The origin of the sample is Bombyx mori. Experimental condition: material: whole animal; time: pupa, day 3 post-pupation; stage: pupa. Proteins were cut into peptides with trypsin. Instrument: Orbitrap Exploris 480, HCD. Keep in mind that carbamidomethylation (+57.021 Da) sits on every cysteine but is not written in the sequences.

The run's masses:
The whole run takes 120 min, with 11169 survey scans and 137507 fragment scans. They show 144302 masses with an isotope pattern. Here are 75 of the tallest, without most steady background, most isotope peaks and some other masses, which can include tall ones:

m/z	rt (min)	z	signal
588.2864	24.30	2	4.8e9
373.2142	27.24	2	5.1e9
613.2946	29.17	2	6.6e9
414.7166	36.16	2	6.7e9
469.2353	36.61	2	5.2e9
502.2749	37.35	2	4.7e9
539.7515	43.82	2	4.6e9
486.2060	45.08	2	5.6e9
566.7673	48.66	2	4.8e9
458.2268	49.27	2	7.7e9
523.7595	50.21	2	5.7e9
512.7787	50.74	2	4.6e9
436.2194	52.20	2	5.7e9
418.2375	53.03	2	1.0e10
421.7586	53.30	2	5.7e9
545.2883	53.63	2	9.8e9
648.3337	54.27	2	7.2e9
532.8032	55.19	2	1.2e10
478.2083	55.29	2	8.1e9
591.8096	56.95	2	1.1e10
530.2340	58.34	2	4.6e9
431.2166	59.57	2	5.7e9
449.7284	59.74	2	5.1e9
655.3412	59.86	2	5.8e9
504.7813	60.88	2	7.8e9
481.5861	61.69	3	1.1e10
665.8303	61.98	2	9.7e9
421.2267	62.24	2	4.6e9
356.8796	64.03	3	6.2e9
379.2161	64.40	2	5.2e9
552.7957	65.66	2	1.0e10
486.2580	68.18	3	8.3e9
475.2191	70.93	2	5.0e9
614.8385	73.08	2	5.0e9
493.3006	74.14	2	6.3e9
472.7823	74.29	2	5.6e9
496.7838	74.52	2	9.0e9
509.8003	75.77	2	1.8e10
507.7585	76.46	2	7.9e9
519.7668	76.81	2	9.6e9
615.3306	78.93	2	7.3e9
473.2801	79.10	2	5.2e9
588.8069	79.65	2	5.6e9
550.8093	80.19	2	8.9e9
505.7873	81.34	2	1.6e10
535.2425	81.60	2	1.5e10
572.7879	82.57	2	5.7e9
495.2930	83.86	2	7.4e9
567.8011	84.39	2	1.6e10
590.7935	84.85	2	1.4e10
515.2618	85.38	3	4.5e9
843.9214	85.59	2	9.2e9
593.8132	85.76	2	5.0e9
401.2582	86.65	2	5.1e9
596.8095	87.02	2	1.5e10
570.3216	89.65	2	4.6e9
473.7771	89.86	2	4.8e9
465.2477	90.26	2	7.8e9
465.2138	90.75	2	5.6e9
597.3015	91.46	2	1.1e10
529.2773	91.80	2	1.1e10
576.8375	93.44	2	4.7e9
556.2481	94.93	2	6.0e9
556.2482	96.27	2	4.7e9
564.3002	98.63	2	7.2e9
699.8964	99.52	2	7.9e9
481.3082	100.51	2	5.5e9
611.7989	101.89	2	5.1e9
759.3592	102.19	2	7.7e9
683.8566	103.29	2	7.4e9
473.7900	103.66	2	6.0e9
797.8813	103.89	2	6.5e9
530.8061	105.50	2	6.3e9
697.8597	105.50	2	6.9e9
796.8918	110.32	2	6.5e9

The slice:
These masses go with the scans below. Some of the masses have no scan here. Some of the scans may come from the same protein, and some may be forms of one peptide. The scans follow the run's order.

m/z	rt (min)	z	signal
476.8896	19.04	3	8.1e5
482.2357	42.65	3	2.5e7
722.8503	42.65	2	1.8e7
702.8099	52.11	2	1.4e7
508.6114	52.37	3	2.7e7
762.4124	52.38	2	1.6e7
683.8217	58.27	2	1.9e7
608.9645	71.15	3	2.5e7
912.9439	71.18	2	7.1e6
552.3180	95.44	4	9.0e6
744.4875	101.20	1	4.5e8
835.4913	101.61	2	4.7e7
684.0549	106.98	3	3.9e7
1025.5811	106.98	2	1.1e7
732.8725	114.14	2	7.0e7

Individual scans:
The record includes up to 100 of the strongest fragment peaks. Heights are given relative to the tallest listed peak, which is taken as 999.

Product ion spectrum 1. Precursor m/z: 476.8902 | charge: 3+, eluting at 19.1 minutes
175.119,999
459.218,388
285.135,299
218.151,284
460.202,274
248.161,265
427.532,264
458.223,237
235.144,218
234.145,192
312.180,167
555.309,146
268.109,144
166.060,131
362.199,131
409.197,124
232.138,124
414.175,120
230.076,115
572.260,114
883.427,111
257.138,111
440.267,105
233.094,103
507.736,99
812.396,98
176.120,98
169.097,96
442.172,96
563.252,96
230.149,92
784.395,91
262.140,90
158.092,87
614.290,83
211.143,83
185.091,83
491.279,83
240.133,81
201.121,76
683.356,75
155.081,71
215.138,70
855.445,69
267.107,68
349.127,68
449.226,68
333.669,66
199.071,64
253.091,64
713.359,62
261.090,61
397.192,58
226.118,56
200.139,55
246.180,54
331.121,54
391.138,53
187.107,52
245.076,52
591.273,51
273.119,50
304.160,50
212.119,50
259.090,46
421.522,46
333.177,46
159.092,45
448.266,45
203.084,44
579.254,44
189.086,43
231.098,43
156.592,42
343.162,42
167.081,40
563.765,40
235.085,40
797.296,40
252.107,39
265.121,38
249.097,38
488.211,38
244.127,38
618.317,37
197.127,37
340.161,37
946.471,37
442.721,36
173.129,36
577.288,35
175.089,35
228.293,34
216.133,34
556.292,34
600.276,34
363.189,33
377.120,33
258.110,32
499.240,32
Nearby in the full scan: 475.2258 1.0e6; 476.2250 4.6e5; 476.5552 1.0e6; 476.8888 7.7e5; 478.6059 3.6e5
Putative peptide: FHEMAEQDKHR as its M+1 isotope
Confidence in the match: 0.99
Protein: HMG box domain-containing protein (100862773, A0A8R2QWB0)
Annotation: 156.592 [y2^2], 158.092 [y1-NH3], 175.119 [y1], 176.120 [y1+i], 257.138 [a2], 285.135 [b2], 312.180 [y2], 333.177 [y5-H2O^2], 333.669 [y5-NH3^2], 414.175 [b3], 427.532 [y10^3], 440.267 [y3], 507.736 [y8^2], 555.309 [y4], 563.252 [y9-H2O^2], 572.260 [y9^2], 683.356 [y5], 812.396 [y6], 883.427 [y7]

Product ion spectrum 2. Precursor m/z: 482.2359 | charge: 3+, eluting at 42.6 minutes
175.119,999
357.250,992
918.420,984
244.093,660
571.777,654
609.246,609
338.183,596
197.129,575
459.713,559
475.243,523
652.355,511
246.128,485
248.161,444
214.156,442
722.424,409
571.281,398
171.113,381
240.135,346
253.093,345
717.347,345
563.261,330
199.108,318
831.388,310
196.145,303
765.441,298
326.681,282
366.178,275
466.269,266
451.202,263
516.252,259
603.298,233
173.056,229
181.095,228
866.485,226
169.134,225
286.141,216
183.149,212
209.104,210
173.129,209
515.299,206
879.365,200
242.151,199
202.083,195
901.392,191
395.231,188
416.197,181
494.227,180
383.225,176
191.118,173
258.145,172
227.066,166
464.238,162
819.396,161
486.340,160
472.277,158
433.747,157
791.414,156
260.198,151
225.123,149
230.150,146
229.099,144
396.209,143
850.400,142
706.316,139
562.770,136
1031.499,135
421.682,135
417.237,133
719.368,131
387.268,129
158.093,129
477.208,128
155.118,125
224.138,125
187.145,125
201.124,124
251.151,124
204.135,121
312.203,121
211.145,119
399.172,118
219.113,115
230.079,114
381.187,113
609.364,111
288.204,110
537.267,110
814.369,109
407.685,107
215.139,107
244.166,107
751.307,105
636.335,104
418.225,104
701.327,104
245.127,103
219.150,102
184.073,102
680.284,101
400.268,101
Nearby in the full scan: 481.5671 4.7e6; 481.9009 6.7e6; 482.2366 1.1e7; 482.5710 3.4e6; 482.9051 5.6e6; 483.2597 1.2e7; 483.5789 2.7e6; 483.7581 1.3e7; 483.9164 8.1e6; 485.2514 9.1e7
Putative peptide: DGIQLSNNQHYR
Confidence in the match: 0.99
Protein: Ig-like domain-containing protein (A0A8R1WMX0)
Annotation: 158.093 [y1-NH3], 173.056 [b2], 175.119 [y1], 258.145 [a3], 286.141 [b3], 338.183 [y2], 407.685 [y6-NH3^2], 416.197 [y6^2], 451.202 [y7-NH3^2], 459.713 [y7^2], 475.243 [y3], 516.252 [y8^2], 571.281 [y9-H2O^2], 571.777 [y9-NH3^2], 603.298 [y4], 717.347 [y5], 814.369 [y6-NH3], 831.388 [y6], 901.392 [y7-NH3], 918.420 [y7], 1031.499 [y8]

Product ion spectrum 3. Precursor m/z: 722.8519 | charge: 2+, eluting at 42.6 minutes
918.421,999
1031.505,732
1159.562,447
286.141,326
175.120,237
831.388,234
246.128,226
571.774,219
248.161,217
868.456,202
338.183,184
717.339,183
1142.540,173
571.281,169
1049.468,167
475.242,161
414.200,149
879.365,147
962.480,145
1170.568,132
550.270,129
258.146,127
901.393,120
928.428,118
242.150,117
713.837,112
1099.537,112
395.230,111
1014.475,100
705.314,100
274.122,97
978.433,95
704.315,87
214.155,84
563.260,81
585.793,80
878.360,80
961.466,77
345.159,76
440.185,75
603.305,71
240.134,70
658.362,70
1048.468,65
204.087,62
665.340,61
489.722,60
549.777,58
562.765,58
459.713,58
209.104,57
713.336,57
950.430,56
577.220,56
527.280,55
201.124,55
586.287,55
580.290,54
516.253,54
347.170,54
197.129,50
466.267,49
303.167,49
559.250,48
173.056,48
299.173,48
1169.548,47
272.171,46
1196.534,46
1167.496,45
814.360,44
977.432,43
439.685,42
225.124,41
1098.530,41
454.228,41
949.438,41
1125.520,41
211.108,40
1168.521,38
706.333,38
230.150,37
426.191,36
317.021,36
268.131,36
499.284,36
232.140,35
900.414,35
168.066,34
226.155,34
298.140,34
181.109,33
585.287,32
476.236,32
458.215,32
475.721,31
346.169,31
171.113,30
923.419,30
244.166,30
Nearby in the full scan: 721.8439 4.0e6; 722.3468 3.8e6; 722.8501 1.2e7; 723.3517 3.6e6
The same neutral mass as scan 2, in a different charge state and at about the same time. Recurring here: that scan's y3, y4, y5, y6, y7, y7^2, y8 and y8^2.
Putative peptide: DGIQLSNNQHYR
Confidence in the match: 0.99
Protein: Ig-like domain-containing protein (A0A8R1WMX0)
Annotation: 171.113 [internal-GI], 173.056 [b2], 175.120 [y1], 201.124 [internal-LS], 214.155 [internal-IQ-CO], 242.150 [internal-IQ], 258.146 [a3], 268.131 [b3-H2O], 286.141 [b3], 299.173 [internal-GIQ], 338.183 [y2], 414.200 [b4], 458.215 [y3-NH3], 459.713 [y7^2], 475.242 [y3], 516.253 [y8^2], 527.280 [b5], 571.281 [y9-H2O^2], 571.774 [y9-NH3^2], 580.290 [y9^2], 585.287 [y4-H2O], 603.305 [y4], 665.340 [y11^2], 717.339 [y5], 814.360 [y6-NH3], 831.388 [y6], 900.414 [y7-H2O], 901.393 [y7-NH3], 918.421 [y7], 1014.475 [y8-NH3], 1031.505 [y8], 1142.540 [y9-NH3], 1159.562 [y9]

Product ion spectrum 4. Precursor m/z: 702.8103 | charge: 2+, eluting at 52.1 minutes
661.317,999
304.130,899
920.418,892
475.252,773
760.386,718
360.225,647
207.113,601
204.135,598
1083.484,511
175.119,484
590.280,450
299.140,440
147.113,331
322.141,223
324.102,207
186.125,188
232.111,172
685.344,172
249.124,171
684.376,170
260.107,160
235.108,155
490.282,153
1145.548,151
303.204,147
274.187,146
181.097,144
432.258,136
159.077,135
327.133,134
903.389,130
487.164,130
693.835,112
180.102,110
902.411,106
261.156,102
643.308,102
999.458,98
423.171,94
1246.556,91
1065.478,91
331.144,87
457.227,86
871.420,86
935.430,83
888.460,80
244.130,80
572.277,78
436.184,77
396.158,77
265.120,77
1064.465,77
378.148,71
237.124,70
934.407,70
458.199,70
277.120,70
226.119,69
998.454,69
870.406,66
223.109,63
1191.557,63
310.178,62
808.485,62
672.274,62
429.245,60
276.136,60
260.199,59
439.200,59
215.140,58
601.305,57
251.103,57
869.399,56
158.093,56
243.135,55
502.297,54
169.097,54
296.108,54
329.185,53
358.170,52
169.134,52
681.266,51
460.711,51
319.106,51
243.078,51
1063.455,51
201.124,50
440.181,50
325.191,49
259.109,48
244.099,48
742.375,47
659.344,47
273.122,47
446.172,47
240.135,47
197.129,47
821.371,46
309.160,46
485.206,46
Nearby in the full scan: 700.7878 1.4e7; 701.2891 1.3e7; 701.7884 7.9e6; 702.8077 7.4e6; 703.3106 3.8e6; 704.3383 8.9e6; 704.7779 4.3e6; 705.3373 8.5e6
Putative peptide: GTYYCVADN(deam)GVGK
Confidence in the match: 0.99
Protein: Ig-like domain-containing protein (A0A8R1WMX0)
Annotation: 147.113 [y1], 159.077 [b2], 186.125 [y2-H2O], 204.135 [y2], 232.111 [internal-CV-CO], 237.124 [internal-TY-CO], 260.107 [internal-CV], 265.120 [internal-TY], 296.108 [internal-YC-CO], 299.140 [internal-YY-CO], 303.204 [y3], 304.130 [b3-H2O], 322.141 [b3], 324.102 [internal-YC], 327.133 [internal-YY], 331.144 [internal-CVA], 360.225 [y4], 423.171 [internal-YCV], 446.172 [internal-CVAD], 460.711 [y9^2], 475.252 [y5], 485.206 [b4], 487.164 [internal-YYC], 590.280 [y6], 643.308 [y7-H2O], 661.317 [y7], 742.375 [y8-H2O], 760.386 [y8], 902.411 [y9-H2O], 903.389 [y9-NH3], 920.418 [y9], 1065.478 [y10-H2O], 1083.484 [y10], 1246.556 [y11]

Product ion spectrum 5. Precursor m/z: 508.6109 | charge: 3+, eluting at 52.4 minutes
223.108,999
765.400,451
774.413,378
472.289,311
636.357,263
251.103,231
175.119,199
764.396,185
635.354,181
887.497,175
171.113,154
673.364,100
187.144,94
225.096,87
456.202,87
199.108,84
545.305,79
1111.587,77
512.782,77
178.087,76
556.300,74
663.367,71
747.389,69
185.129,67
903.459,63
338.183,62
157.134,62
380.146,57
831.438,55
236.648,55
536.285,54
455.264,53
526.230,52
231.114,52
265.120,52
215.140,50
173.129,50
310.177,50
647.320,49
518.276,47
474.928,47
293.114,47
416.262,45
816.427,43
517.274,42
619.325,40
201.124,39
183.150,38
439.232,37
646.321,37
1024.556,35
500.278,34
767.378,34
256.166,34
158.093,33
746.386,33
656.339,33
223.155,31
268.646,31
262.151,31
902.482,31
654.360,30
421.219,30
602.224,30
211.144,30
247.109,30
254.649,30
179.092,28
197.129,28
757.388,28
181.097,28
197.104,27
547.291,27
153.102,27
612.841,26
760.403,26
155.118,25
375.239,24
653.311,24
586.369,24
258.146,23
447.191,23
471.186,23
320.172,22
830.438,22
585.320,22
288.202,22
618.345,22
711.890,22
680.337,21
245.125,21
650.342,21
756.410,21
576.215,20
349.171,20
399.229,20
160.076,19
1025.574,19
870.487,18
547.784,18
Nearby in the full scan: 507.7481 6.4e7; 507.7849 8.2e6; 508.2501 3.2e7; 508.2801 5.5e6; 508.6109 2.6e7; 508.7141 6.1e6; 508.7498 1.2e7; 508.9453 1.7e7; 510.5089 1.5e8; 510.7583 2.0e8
Putative peptide: TPTISHITQEQIR
Confidence in the match: 0.99
Protein: Ig-like domain-containing protein (A0A8R1WMX0)
Annotation: 158.093 [y1-NH3], 171.113 [a2], 175.119 [y1], 181.097 [b2-H2O], 199.108 [b2], 288.202 [y2], 320.172 [internal-ISH-H2O], 338.183 [internal-ISH], 416.262 [y3], 439.232 [internal-TISH], 474.928 [y12^3], 500.278 [b5], 512.782 [y8^2], 536.285 [internal-PTISH], 545.305 [y4], 547.291 [y9-H2O^2], 547.784 [y9-NH3^2], 556.300 [y9^2], 612.841 [y10^2], 619.325 [b6-H2O], 654.360 [y11-H2O^2], 656.339 [y5-NH3], 663.367 [y11^2], 673.364 [y5], 711.890 [y12^2], 757.388 [y6-NH3], 774.413 [y6], 887.497 [y7], 1024.556 [y8], 1111.587 [y9]

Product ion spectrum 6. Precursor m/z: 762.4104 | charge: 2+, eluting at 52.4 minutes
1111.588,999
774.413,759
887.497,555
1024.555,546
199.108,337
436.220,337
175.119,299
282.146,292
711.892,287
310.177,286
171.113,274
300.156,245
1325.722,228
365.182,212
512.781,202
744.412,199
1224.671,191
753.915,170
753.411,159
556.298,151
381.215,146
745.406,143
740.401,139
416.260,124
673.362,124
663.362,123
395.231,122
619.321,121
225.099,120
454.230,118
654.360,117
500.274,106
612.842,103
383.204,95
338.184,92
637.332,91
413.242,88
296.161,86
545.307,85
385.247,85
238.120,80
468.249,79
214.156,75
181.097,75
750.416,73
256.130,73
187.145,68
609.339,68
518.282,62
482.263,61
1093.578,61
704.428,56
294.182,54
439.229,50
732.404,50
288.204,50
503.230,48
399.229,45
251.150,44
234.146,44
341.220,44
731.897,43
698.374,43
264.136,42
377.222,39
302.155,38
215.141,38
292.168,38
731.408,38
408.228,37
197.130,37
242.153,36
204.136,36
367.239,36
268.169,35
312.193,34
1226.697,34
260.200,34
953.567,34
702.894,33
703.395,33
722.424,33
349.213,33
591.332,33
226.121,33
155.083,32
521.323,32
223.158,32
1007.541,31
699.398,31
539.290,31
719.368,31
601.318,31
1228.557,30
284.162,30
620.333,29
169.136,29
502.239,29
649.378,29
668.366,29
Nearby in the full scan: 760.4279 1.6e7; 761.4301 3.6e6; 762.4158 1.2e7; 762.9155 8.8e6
Same neutral mass as scan 5, in a different charge state and at about the same time. The peaks in common include that scan's y7, y8, y8^2, y9, y9^2, y10^2, y11^2 and y12^2.
Putative peptide: TPTISHITQEQIR
Confidence in the match: 0.99
Protein: Ig-like domain-containing protein (A0A8R1WMX0)
Annotation: 171.113 [a2], 175.119 [y1], 181.097 [b2-H2O], 187.145 [internal-TI-CO], 197.130 [internal-TI-H2O], 199.108 [b2], 214.156 [internal-QI-CO], 215.141 [internal-TI], 223.158 [internal-HI-CO], 225.099 [internal-SH], 242.153 [internal-QI], 251.150 [internal-HI], 282.146 [b3-H2O], 288.204 [y2], 294.182 [internal-PTI-H2O], 300.156 [b3], 312.193 [internal-PTI], 338.184 [internal-ISH], 385.247 [a4], 395.231 [b4-H2O], 413.242 [b4], 416.260 [y3], 439.229 [internal-TISH], 482.263 [b5-H2O], 500.274 [b5], 512.781 [y8^2], 545.307 [y4], 556.298 [y9^2], 609.339 [a6], 612.842 [y10^2], 619.321 [b6-H2O], 637.332 [b6], 654.360 [y11-H2O^2], 663.362 [y11^2], 673.362 [y5], 711.892 [y12^2], 722.424 [a7], 732.404 [b7-H2O], 750.416 [b7], 753.411 [parent-H2O^2], 753.915 [parent-H2O^2+i], 774.413 [y6], 887.497 [y7], 1024.555 [y8], 1093.578 [y9-H2O], 1111.588 [y9], 1224.671 [y10], 1325.722 [y11]

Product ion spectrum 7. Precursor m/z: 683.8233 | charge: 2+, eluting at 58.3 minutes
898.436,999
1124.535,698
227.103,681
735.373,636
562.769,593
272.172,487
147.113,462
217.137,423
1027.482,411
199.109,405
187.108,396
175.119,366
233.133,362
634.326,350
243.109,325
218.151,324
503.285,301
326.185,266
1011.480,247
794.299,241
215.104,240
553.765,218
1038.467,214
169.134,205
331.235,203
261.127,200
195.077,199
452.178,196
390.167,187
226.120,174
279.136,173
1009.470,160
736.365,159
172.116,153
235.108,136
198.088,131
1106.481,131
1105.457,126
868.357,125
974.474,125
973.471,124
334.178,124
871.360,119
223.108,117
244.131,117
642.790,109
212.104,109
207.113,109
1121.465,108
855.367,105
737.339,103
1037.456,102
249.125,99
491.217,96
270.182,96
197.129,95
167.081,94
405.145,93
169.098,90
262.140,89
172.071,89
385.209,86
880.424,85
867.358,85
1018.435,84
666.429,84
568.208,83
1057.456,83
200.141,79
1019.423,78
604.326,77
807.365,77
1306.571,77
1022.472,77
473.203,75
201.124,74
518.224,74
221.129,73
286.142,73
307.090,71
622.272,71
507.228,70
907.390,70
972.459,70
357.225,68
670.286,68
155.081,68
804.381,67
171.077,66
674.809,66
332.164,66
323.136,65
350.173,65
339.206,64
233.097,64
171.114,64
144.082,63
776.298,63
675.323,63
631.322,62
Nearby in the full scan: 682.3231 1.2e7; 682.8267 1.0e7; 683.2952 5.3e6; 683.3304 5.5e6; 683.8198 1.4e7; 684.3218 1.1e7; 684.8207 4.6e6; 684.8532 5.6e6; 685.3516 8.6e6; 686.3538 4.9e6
Putative peptide: AGNPEYTMGDIAK
Confidence in the match: 0.99
Protein: HMG box domain-containing protein (100862773, A0A8R2QWB0)
Annotation: 147.113 [y1], 200.141 [y2-H2O], 201.124 [y2-NH3], 218.151 [y2], 243.109 [b3], 286.142 [internal-GDI], 323.136 [b4-NH3], 331.235 [y3], 390.167 [internal-PEY], 405.145 [internal-TMGD], 452.178 [b5-NH3], 491.217 [internal-PEYT], 503.285 [y5], 553.765 [y10-H2O^2], 562.769 [y10^2], 634.326 [y6], 674.809 [parent-H2O^2], 735.373 [y7], 880.424 [y8-H2O], 898.436 [y8], 1009.470 [y9-H2O], 1027.482 [y9], 1124.535 [y10]

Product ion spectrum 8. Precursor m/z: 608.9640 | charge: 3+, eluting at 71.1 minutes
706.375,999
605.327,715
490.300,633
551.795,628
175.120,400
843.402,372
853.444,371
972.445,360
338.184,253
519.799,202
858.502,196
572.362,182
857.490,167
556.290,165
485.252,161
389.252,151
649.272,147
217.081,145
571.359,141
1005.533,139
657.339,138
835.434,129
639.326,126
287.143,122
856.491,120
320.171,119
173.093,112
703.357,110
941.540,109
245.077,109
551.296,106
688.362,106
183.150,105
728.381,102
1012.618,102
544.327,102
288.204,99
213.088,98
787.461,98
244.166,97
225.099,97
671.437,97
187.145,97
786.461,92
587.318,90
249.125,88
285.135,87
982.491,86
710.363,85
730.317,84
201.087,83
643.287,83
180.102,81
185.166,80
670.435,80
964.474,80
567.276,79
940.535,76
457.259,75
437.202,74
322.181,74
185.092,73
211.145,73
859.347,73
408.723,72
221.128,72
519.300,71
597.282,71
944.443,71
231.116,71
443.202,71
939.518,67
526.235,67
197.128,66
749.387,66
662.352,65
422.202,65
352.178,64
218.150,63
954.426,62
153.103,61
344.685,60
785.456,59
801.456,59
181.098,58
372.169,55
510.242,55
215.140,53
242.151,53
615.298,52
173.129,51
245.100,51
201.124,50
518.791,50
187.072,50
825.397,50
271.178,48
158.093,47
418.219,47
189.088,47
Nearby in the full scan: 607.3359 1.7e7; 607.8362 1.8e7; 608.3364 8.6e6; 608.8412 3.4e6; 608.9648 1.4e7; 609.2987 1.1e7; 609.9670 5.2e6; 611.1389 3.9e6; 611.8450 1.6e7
Putative peptide: ISHFATADEFTDTTIR
Confidence in the match: 0.99
Protein: Ig-like domain-containing protein (A0A8R1WMX0)
Annotation: 158.093 [y1-NH3], 173.093 [internal-AT], 173.129 [a2], 175.120 [y1], 187.072 [internal-AD], 187.145 [internal-TI-CO], 189.088 [internal-TD-CO], 197.128 [internal-TI-H2O], 201.124 [b2], 215.140 [internal-TI], 217.081 [internal-TD], 221.128 [internal-FT-CO], 225.099 [internal-SH], 231.116 [internal-FT-H2O], 245.077 [internal-DE], 249.125 [internal-FT], 271.178 [y2-NH3], 285.135 [internal-HF], 288.204 [y2], 320.171 [b3-H2O], 338.184 [b3], 344.685 [y6-H2O^2], 372.169 [internal-SHF], 389.252 [y3], 418.219 [y7-H2O^2], 422.202 [b8^2], 443.202 [internal-SHFA], 457.259 [a4], 485.252 [b4], 490.300 [y4], 556.290 [b5], 587.318 [y5-H2O], 605.327 [y5], 639.326 [b6-H2O], 657.339 [b6], 688.362 [y6-H2O], 706.375 [y6], 710.363 [b7-H2O], 728.381 [b7], 825.397 [b8-H2O], 835.434 [y7-H2O], 843.402 [b8], 853.444 [y7], 954.426 [b9-H2O], 964.474 [y8-H2O], 972.445 [b9], 982.491 [y8]

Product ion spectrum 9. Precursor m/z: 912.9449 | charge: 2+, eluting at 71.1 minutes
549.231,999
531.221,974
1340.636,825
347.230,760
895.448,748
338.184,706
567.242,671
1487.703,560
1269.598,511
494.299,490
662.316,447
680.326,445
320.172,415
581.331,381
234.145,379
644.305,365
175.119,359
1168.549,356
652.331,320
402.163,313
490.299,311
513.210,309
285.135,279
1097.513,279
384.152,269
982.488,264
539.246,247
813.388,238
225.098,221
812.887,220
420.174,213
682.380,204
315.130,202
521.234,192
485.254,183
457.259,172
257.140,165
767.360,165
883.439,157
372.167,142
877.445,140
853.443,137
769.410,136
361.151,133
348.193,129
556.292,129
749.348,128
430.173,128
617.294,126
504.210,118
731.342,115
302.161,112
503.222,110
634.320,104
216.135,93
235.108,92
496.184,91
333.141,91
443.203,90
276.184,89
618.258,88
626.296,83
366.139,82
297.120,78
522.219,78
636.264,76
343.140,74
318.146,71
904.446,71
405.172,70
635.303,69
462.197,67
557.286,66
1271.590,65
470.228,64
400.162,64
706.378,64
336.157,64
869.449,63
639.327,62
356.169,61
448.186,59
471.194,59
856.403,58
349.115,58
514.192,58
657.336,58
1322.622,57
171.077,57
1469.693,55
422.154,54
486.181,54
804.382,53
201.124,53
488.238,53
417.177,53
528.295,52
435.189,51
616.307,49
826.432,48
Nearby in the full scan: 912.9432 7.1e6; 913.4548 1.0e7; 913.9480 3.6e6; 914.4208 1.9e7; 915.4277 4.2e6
The same neutral mass as scan 8, at another charge and at about the same time. Recurring here: scan 8's b4, b5, b6, y1, y4, y6, y7 and y8.
Putative peptide: ISHFATADEFTDTTIR
Confidence in the match: 0.99
Protein: Ig-like domain-containing protein (A0A8R1WMX0)
Annotation: 175.119 [y1], 201.124 [b2], 320.172 [b3-H2O], 338.184 [b3], 372.167 [internal-SHF], 443.203 [internal-SHFA], 457.259 [a4], 485.254 [b4], 490.299 [y4], 528.295 [a5], 556.292 [b5], 626.296 [y11-H2O^2], 635.303 [y11^2], 639.327 [b6-H2O], 657.336 [b6], 706.378 [y6], 812.887 [y14^2], 813.388 [y14^2+i], 853.443 [y7], 856.403 [y15^2], 982.488 [y8], 1097.513 [y9], 1168.549 [y10], 1269.598 [y11], 1322.622 [y12-H2O], 1340.636 [y12], 1469.693 [y13-H2O], 1487.703 [y13]

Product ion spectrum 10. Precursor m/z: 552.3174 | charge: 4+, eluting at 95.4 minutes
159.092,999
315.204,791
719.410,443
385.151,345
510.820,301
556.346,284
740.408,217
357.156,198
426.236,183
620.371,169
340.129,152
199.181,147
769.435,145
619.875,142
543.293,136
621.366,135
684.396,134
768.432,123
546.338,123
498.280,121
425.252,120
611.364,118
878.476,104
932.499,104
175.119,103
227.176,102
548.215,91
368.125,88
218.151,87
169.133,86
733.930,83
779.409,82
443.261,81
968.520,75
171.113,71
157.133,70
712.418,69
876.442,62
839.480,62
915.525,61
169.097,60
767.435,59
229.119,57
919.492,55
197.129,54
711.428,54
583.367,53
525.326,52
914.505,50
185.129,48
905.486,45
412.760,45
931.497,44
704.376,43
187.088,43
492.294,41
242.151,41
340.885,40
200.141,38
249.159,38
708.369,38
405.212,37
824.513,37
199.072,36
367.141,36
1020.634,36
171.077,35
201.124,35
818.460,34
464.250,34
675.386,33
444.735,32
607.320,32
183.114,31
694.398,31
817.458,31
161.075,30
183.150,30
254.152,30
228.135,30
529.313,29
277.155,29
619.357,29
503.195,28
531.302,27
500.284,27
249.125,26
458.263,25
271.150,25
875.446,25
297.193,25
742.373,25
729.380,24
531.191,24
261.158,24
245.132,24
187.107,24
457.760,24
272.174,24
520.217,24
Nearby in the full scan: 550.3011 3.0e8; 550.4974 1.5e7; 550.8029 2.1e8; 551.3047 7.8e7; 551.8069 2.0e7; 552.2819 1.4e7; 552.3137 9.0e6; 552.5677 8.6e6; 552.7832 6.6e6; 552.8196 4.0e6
Putative peptide: RNINLEVEFAPVISVPRPR
Confidence in the match: 0.99
Protein: Ig-like domain-containing protein (A0A8R1WMX0)
Annotation: 175.119 [y1], 271.150 [b2], 272.174 [y2], 340.885 [y9^3], 412.760 [y7^2], 498.280 [b4], 510.820 [y9^2], 525.326 [y4], 546.338 [y10^2], 583.367 [a5], 611.364 [b5], 619.875 [y11^2], 620.371 [y11^2+i], 675.386 [y12-H2O^2], 684.396 [y12^2], 694.398 [y6-NH3], 711.428 [y6], 733.930 [y13^2], 740.408 [b6], 824.513 [y7], 839.480 [b7], 968.520 [b8], 1020.634 [y9]

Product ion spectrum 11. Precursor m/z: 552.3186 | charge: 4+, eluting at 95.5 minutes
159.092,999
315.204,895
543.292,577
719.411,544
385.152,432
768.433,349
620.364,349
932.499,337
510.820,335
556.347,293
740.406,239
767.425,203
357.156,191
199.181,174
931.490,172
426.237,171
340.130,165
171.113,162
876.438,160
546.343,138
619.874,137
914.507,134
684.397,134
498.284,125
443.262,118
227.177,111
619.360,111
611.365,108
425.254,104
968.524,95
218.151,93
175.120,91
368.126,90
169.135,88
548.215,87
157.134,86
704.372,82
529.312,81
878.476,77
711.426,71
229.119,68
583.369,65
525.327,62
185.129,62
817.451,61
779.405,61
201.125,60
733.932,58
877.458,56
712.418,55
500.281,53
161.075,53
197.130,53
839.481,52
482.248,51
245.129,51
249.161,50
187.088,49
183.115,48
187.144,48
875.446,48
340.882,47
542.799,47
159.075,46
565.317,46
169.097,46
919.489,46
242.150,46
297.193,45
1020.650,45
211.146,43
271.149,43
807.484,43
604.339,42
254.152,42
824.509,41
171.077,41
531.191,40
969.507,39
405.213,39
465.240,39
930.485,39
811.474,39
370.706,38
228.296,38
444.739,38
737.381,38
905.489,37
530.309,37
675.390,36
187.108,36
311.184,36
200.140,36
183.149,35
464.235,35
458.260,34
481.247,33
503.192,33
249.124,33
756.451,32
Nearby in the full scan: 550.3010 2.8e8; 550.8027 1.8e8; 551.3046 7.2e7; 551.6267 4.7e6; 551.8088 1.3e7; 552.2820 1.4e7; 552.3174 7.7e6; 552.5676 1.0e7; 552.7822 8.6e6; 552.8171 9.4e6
Same precursor as scan 10 and at about the same time. The peaks in common include that scan's y7, y9, y9^2, y9^3, y10^2, y11^2, y12^2 and y13^2.
Putative peptide: RNINLEVEFAPVISVPRPR
Confidence in the match: 0.99
Protein: Ig-like domain-containing protein (A0A8R1WMX0)
Annotation: 175.120 [y1], 271.149 [b2], 340.882 [y9^3], 370.706 [b6^2], 481.247 [b4-NH3], 498.284 [b4], 510.820 [y9^2], 525.327 [y4], 546.343 [y10^2], 583.369 [a5], 611.365 [b5], 619.874 [y11^2], 675.390 [y12-H2O^2], 684.397 [y12^2], 711.426 [y6], 712.418 [a6], 733.932 [y13^2], 740.406 [b6], 807.484 [y7-NH3], 824.509 [y7], 839.481 [b7], 968.524 [b8], 1020.650 [y9]

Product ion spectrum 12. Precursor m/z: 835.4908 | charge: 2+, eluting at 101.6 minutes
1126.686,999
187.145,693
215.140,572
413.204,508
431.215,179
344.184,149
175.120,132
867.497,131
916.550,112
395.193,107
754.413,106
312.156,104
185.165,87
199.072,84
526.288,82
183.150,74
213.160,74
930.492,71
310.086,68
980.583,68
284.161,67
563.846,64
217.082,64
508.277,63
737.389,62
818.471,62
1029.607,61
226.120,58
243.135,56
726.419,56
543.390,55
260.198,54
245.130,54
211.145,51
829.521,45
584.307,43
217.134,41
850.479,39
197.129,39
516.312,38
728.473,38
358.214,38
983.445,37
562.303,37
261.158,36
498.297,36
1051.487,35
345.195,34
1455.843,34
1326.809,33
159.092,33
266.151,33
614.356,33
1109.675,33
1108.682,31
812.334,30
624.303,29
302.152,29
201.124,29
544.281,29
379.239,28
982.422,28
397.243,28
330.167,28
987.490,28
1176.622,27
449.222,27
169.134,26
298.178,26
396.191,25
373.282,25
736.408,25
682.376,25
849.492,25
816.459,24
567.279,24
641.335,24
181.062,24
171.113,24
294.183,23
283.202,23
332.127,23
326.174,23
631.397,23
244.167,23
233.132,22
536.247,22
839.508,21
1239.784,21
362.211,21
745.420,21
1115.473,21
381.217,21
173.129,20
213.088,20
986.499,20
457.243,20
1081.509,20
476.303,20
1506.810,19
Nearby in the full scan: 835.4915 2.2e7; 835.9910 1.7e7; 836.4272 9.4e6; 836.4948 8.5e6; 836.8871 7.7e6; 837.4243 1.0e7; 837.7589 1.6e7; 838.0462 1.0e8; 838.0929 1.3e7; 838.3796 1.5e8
Putative peptide: TIESIPLSTNAGLIIK
Confidence in the match: 0.99
Protein: Ig-like domain-containing protein (A0A8R1WMX0)
Annotation: 171.113 [internal-GL], 173.129 [internal-SI-CO], 183.150 [internal-IP-CO], 187.145 [a2], 197.129 [b2-H2O], 199.072 [internal-ES-H2O], 201.124 [internal-SI], 211.145 [internal-IP], 215.140 [b2], 217.082 [internal-ES], 243.135 [internal-IE], 260.198 [y2], 298.178 [internal-SIP], 312.156 [internal-IES-H2O], 326.174 [b3-H2O], 330.167 [internal-IES], 344.184 [b3], 373.282 [y3], 413.204 [b4-H2O], 431.215 [b4], 526.288 [b5-H2O], 543.390 [y5], 563.846 [y11^2], 584.307 [internal-PLSTNA], 728.473 [y7], 829.521 [y8], 916.550 [y9], 1108.682 [y11-H2O], 1109.675 [y11-NH3], 1126.686 [y11], 1239.784 [y12], 1326.809 [y13], 1455.843 [y14]

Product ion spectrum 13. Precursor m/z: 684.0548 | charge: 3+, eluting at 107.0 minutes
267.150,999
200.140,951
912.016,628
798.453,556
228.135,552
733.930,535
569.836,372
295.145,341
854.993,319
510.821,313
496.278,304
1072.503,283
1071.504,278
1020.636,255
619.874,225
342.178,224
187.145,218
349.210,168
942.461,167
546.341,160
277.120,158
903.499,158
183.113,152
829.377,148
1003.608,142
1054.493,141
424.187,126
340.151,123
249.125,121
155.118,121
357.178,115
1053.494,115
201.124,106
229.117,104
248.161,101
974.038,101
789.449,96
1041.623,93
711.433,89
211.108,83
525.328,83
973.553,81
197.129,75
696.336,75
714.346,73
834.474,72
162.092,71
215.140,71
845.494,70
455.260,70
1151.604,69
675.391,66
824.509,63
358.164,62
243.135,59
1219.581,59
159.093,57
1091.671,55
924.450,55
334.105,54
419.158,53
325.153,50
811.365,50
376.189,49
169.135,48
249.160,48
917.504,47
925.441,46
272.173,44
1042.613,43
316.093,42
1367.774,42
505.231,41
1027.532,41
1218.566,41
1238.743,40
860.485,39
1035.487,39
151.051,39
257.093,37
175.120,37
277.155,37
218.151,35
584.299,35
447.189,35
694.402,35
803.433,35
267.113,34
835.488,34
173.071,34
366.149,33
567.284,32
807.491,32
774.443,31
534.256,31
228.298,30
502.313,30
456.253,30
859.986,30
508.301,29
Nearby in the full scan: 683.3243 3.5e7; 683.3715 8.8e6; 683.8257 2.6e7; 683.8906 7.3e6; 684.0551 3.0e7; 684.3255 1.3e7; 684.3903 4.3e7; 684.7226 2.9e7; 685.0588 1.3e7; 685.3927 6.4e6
Relative to scan 10, this peptide measures about 156.10 Da lighter. The peaks in common include scan 10's y4, y6, y7, y9, y9^2, y10^2, y11^2 and y13^2. Shifted by that mass: that scan's b4 to 342.178 (b3 here), b5 to 455.260 (b4 here), b6 to 584.299 (b5 here).
Putative peptide: NINLEVEFAPVISVPRPR
Confidence in the match: 0.99
Protein: Ig-like domain-containing protein (A0A8R1WMX0)
Annotation: 169.135 [internal-PV-CO], 175.120 [y1], 183.113 [internal-IS-H2O], 197.129 [internal-PV], 200.140 [a2], 201.124 [internal-IS], 211.108 [b2-NH3], 215.140 [internal-LE-CO], 228.135 [b2], 243.135 [internal-LE], 249.125 [internal-EF-CO], 272.173 [y2], 277.120 [internal-EF], 325.153 [b3-NH3], 340.151 [internal-EVE-H2O], 342.178 [b3], 357.178 [internal-NLE], 358.164 [internal-EVE], 376.189 [internal-VEF], 455.260 [b4], 502.313 [y9-NH3^2], 505.231 [internal-EVEF], 508.301 [y4-NH3], 510.821 [y9^2], 525.328 [y4], 546.341 [y10^2], 567.284 [b5-NH3], 584.299 [b5], 619.874 [y11^2], 675.391 [y12-H2O^2], 694.402 [y6-NH3], 711.433 [y6], 733.930 [y13^2], 789.449 [y14-H2O^2], 798.453 [y14^2], 807.491 [y7-NH3], 824.509 [y7], 854.993 [y15^2], 903.499 [y16-NH3^2], 912.016 [y16^2], 942.461 [b8-NH3], 1003.608 [y9-NH3], 1020.636 [y9], 1091.671 [y10], 1238.743 [y11], 1367.774 [y12]

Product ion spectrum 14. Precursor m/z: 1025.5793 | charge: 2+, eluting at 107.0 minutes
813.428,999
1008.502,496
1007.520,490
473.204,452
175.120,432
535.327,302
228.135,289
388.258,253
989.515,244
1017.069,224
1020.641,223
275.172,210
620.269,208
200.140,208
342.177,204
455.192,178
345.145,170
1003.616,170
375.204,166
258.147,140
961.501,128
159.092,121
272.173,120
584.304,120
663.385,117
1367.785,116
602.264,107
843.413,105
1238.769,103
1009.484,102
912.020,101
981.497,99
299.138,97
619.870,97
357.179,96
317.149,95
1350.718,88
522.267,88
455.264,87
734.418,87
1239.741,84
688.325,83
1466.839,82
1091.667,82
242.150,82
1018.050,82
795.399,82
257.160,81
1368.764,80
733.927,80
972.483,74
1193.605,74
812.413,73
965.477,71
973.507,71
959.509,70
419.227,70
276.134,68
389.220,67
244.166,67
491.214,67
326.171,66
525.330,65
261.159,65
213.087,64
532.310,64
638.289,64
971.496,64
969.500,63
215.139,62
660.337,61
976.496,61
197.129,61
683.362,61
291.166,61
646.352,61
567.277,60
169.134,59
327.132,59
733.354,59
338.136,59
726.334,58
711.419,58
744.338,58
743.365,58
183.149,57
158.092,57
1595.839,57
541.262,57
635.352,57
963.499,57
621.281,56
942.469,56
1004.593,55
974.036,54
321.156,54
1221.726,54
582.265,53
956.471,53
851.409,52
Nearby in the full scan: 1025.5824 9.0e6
The same neutral mass as scan 13, at another charge and at about the same time. The peaks in common include that scan's y4, y6, y9, y10, y11^2, y12, y13^2 and y16^2.
Putative peptide: NINLEVEFAPVISVPRPR
Confidence in the match: 0.99
Protein: Ig-like domain-containing protein (A0A8R1WMX0)
Annotation: 158.092 [y1-NH3], 175.120 [y1], 200.140 [a2], 228.135 [b2], 272.173 [y2], 342.177 [b3], 357.179 [internal-NLE], 455.264 [b4], 525.330 [y4], 567.277 [b5-NH3], 584.304 [b5], 619.870 [y11^2], 683.362 [b6], 711.419 [y6], 733.927 [y13^2], 795.399 [b7-NH3], 812.413 [b7], 912.020 [y16^2], 942.469 [b8-NH3], 1003.616 [y9-NH3], 1017.069 [parent-NH3^2], 1020.641 [y9], 1091.667 [y10], 1221.726 [y11-NH3], 1367.785 [y12], 1466.839 [y13]

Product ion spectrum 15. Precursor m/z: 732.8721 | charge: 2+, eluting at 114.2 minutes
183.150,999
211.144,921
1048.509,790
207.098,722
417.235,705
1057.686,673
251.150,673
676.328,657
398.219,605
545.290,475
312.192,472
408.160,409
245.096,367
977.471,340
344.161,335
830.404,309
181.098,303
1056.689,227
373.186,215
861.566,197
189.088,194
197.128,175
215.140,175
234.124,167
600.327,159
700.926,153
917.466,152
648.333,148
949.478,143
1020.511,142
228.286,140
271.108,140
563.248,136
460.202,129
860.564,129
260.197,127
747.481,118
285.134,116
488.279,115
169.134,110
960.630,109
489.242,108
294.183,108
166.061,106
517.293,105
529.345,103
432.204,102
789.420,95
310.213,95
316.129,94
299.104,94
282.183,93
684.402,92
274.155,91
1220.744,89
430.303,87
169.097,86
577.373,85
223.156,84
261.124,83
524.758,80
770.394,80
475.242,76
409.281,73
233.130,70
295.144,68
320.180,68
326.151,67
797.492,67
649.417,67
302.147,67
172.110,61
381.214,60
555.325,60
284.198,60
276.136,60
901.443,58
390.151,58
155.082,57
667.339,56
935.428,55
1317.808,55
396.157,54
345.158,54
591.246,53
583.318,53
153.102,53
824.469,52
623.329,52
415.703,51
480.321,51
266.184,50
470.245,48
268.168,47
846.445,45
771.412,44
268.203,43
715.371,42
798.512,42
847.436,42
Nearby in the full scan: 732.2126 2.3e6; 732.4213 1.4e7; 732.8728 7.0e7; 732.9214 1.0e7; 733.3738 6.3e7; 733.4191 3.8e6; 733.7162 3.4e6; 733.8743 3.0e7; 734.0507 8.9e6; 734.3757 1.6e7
Putative peptide: none found
Part of the spectrum fits: M(ox)PYPVIVAFGILK/2 at m/z 732.42, with 245.096 [b2], 260.197 [y2], 408.160 [b3], 430.303 [y4], 577.373 [y5], 747.481 [y7], 860.564 [y8], 1056.689 [y10]

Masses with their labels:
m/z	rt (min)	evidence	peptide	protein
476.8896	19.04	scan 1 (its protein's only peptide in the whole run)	FHEMAEQDKHR as its M+1 isotope	HMG box domain-containing protein (A0A8R2QWB0) (rests on one peptide)
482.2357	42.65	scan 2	DGIQLSNNQHYR	Ig-like domain-containing protein (A0A8R1WMX0)
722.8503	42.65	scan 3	DGIQLSNNQHYR	Ig-like domain-containing protein (A0A8R1WMX0)
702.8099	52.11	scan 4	GTYYCVADN(deam)GVGK	Ig-like domain-containing protein (A0A8R1WMX0)
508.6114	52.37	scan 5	TPTISHITQEQIR	Ig-like domain-containing protein (A0A8R1WMX0)
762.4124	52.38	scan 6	TPTISHITQEQIR	Ig-like domain-containing protein (A0A8R1WMX0)
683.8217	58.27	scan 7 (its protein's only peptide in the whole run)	AGNPEYTMGDIAK	HMG box domain-containing protein (A0A8R2QWB0) (rests on one peptide)
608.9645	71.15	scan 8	ISHFATADEFTDTTIR	Ig-like domain-containing protein (A0A8R1WMX0)
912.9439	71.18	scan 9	ISHFATADEFTDTTIR	Ig-like domain-containing protein (A0A8R1WMX0)
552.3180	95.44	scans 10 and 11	RNINLEVEFAPVISVPRPR	Ig-like domain-containing protein (A0A8R1WMX0)
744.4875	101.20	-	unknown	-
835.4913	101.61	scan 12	TIESIPLSTNAGLIIK	Ig-like domain-containing protein (A0A8R1WMX0)
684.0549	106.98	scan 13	NINLEVEFAPVISVPRPR	Ig-like domain-containing protein (A0A8R1WMX0)
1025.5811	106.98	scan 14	NINLEVEFAPVISVPRPR	Ig-like domain-containing protein (A0A8R1WMX0)
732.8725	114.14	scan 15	unknown	-

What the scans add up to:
- Scans 1 and 7: 2 peptides of HMG box domain-containing protein (100862773, A0A8R2QWB0). These scans cover residues 349-359 and 409-421 of its 488 residues.
- Scans 2, 3, 4, 5, 6, 8, 9, 10, 11, 12, 13 and 14: 7 peptides of Ig-like domain-containing protein (A0A8R1WMX0). These scans cover residues 26-38, 68-83, 202-214, 218-236 and 264-291 of its 370 residues.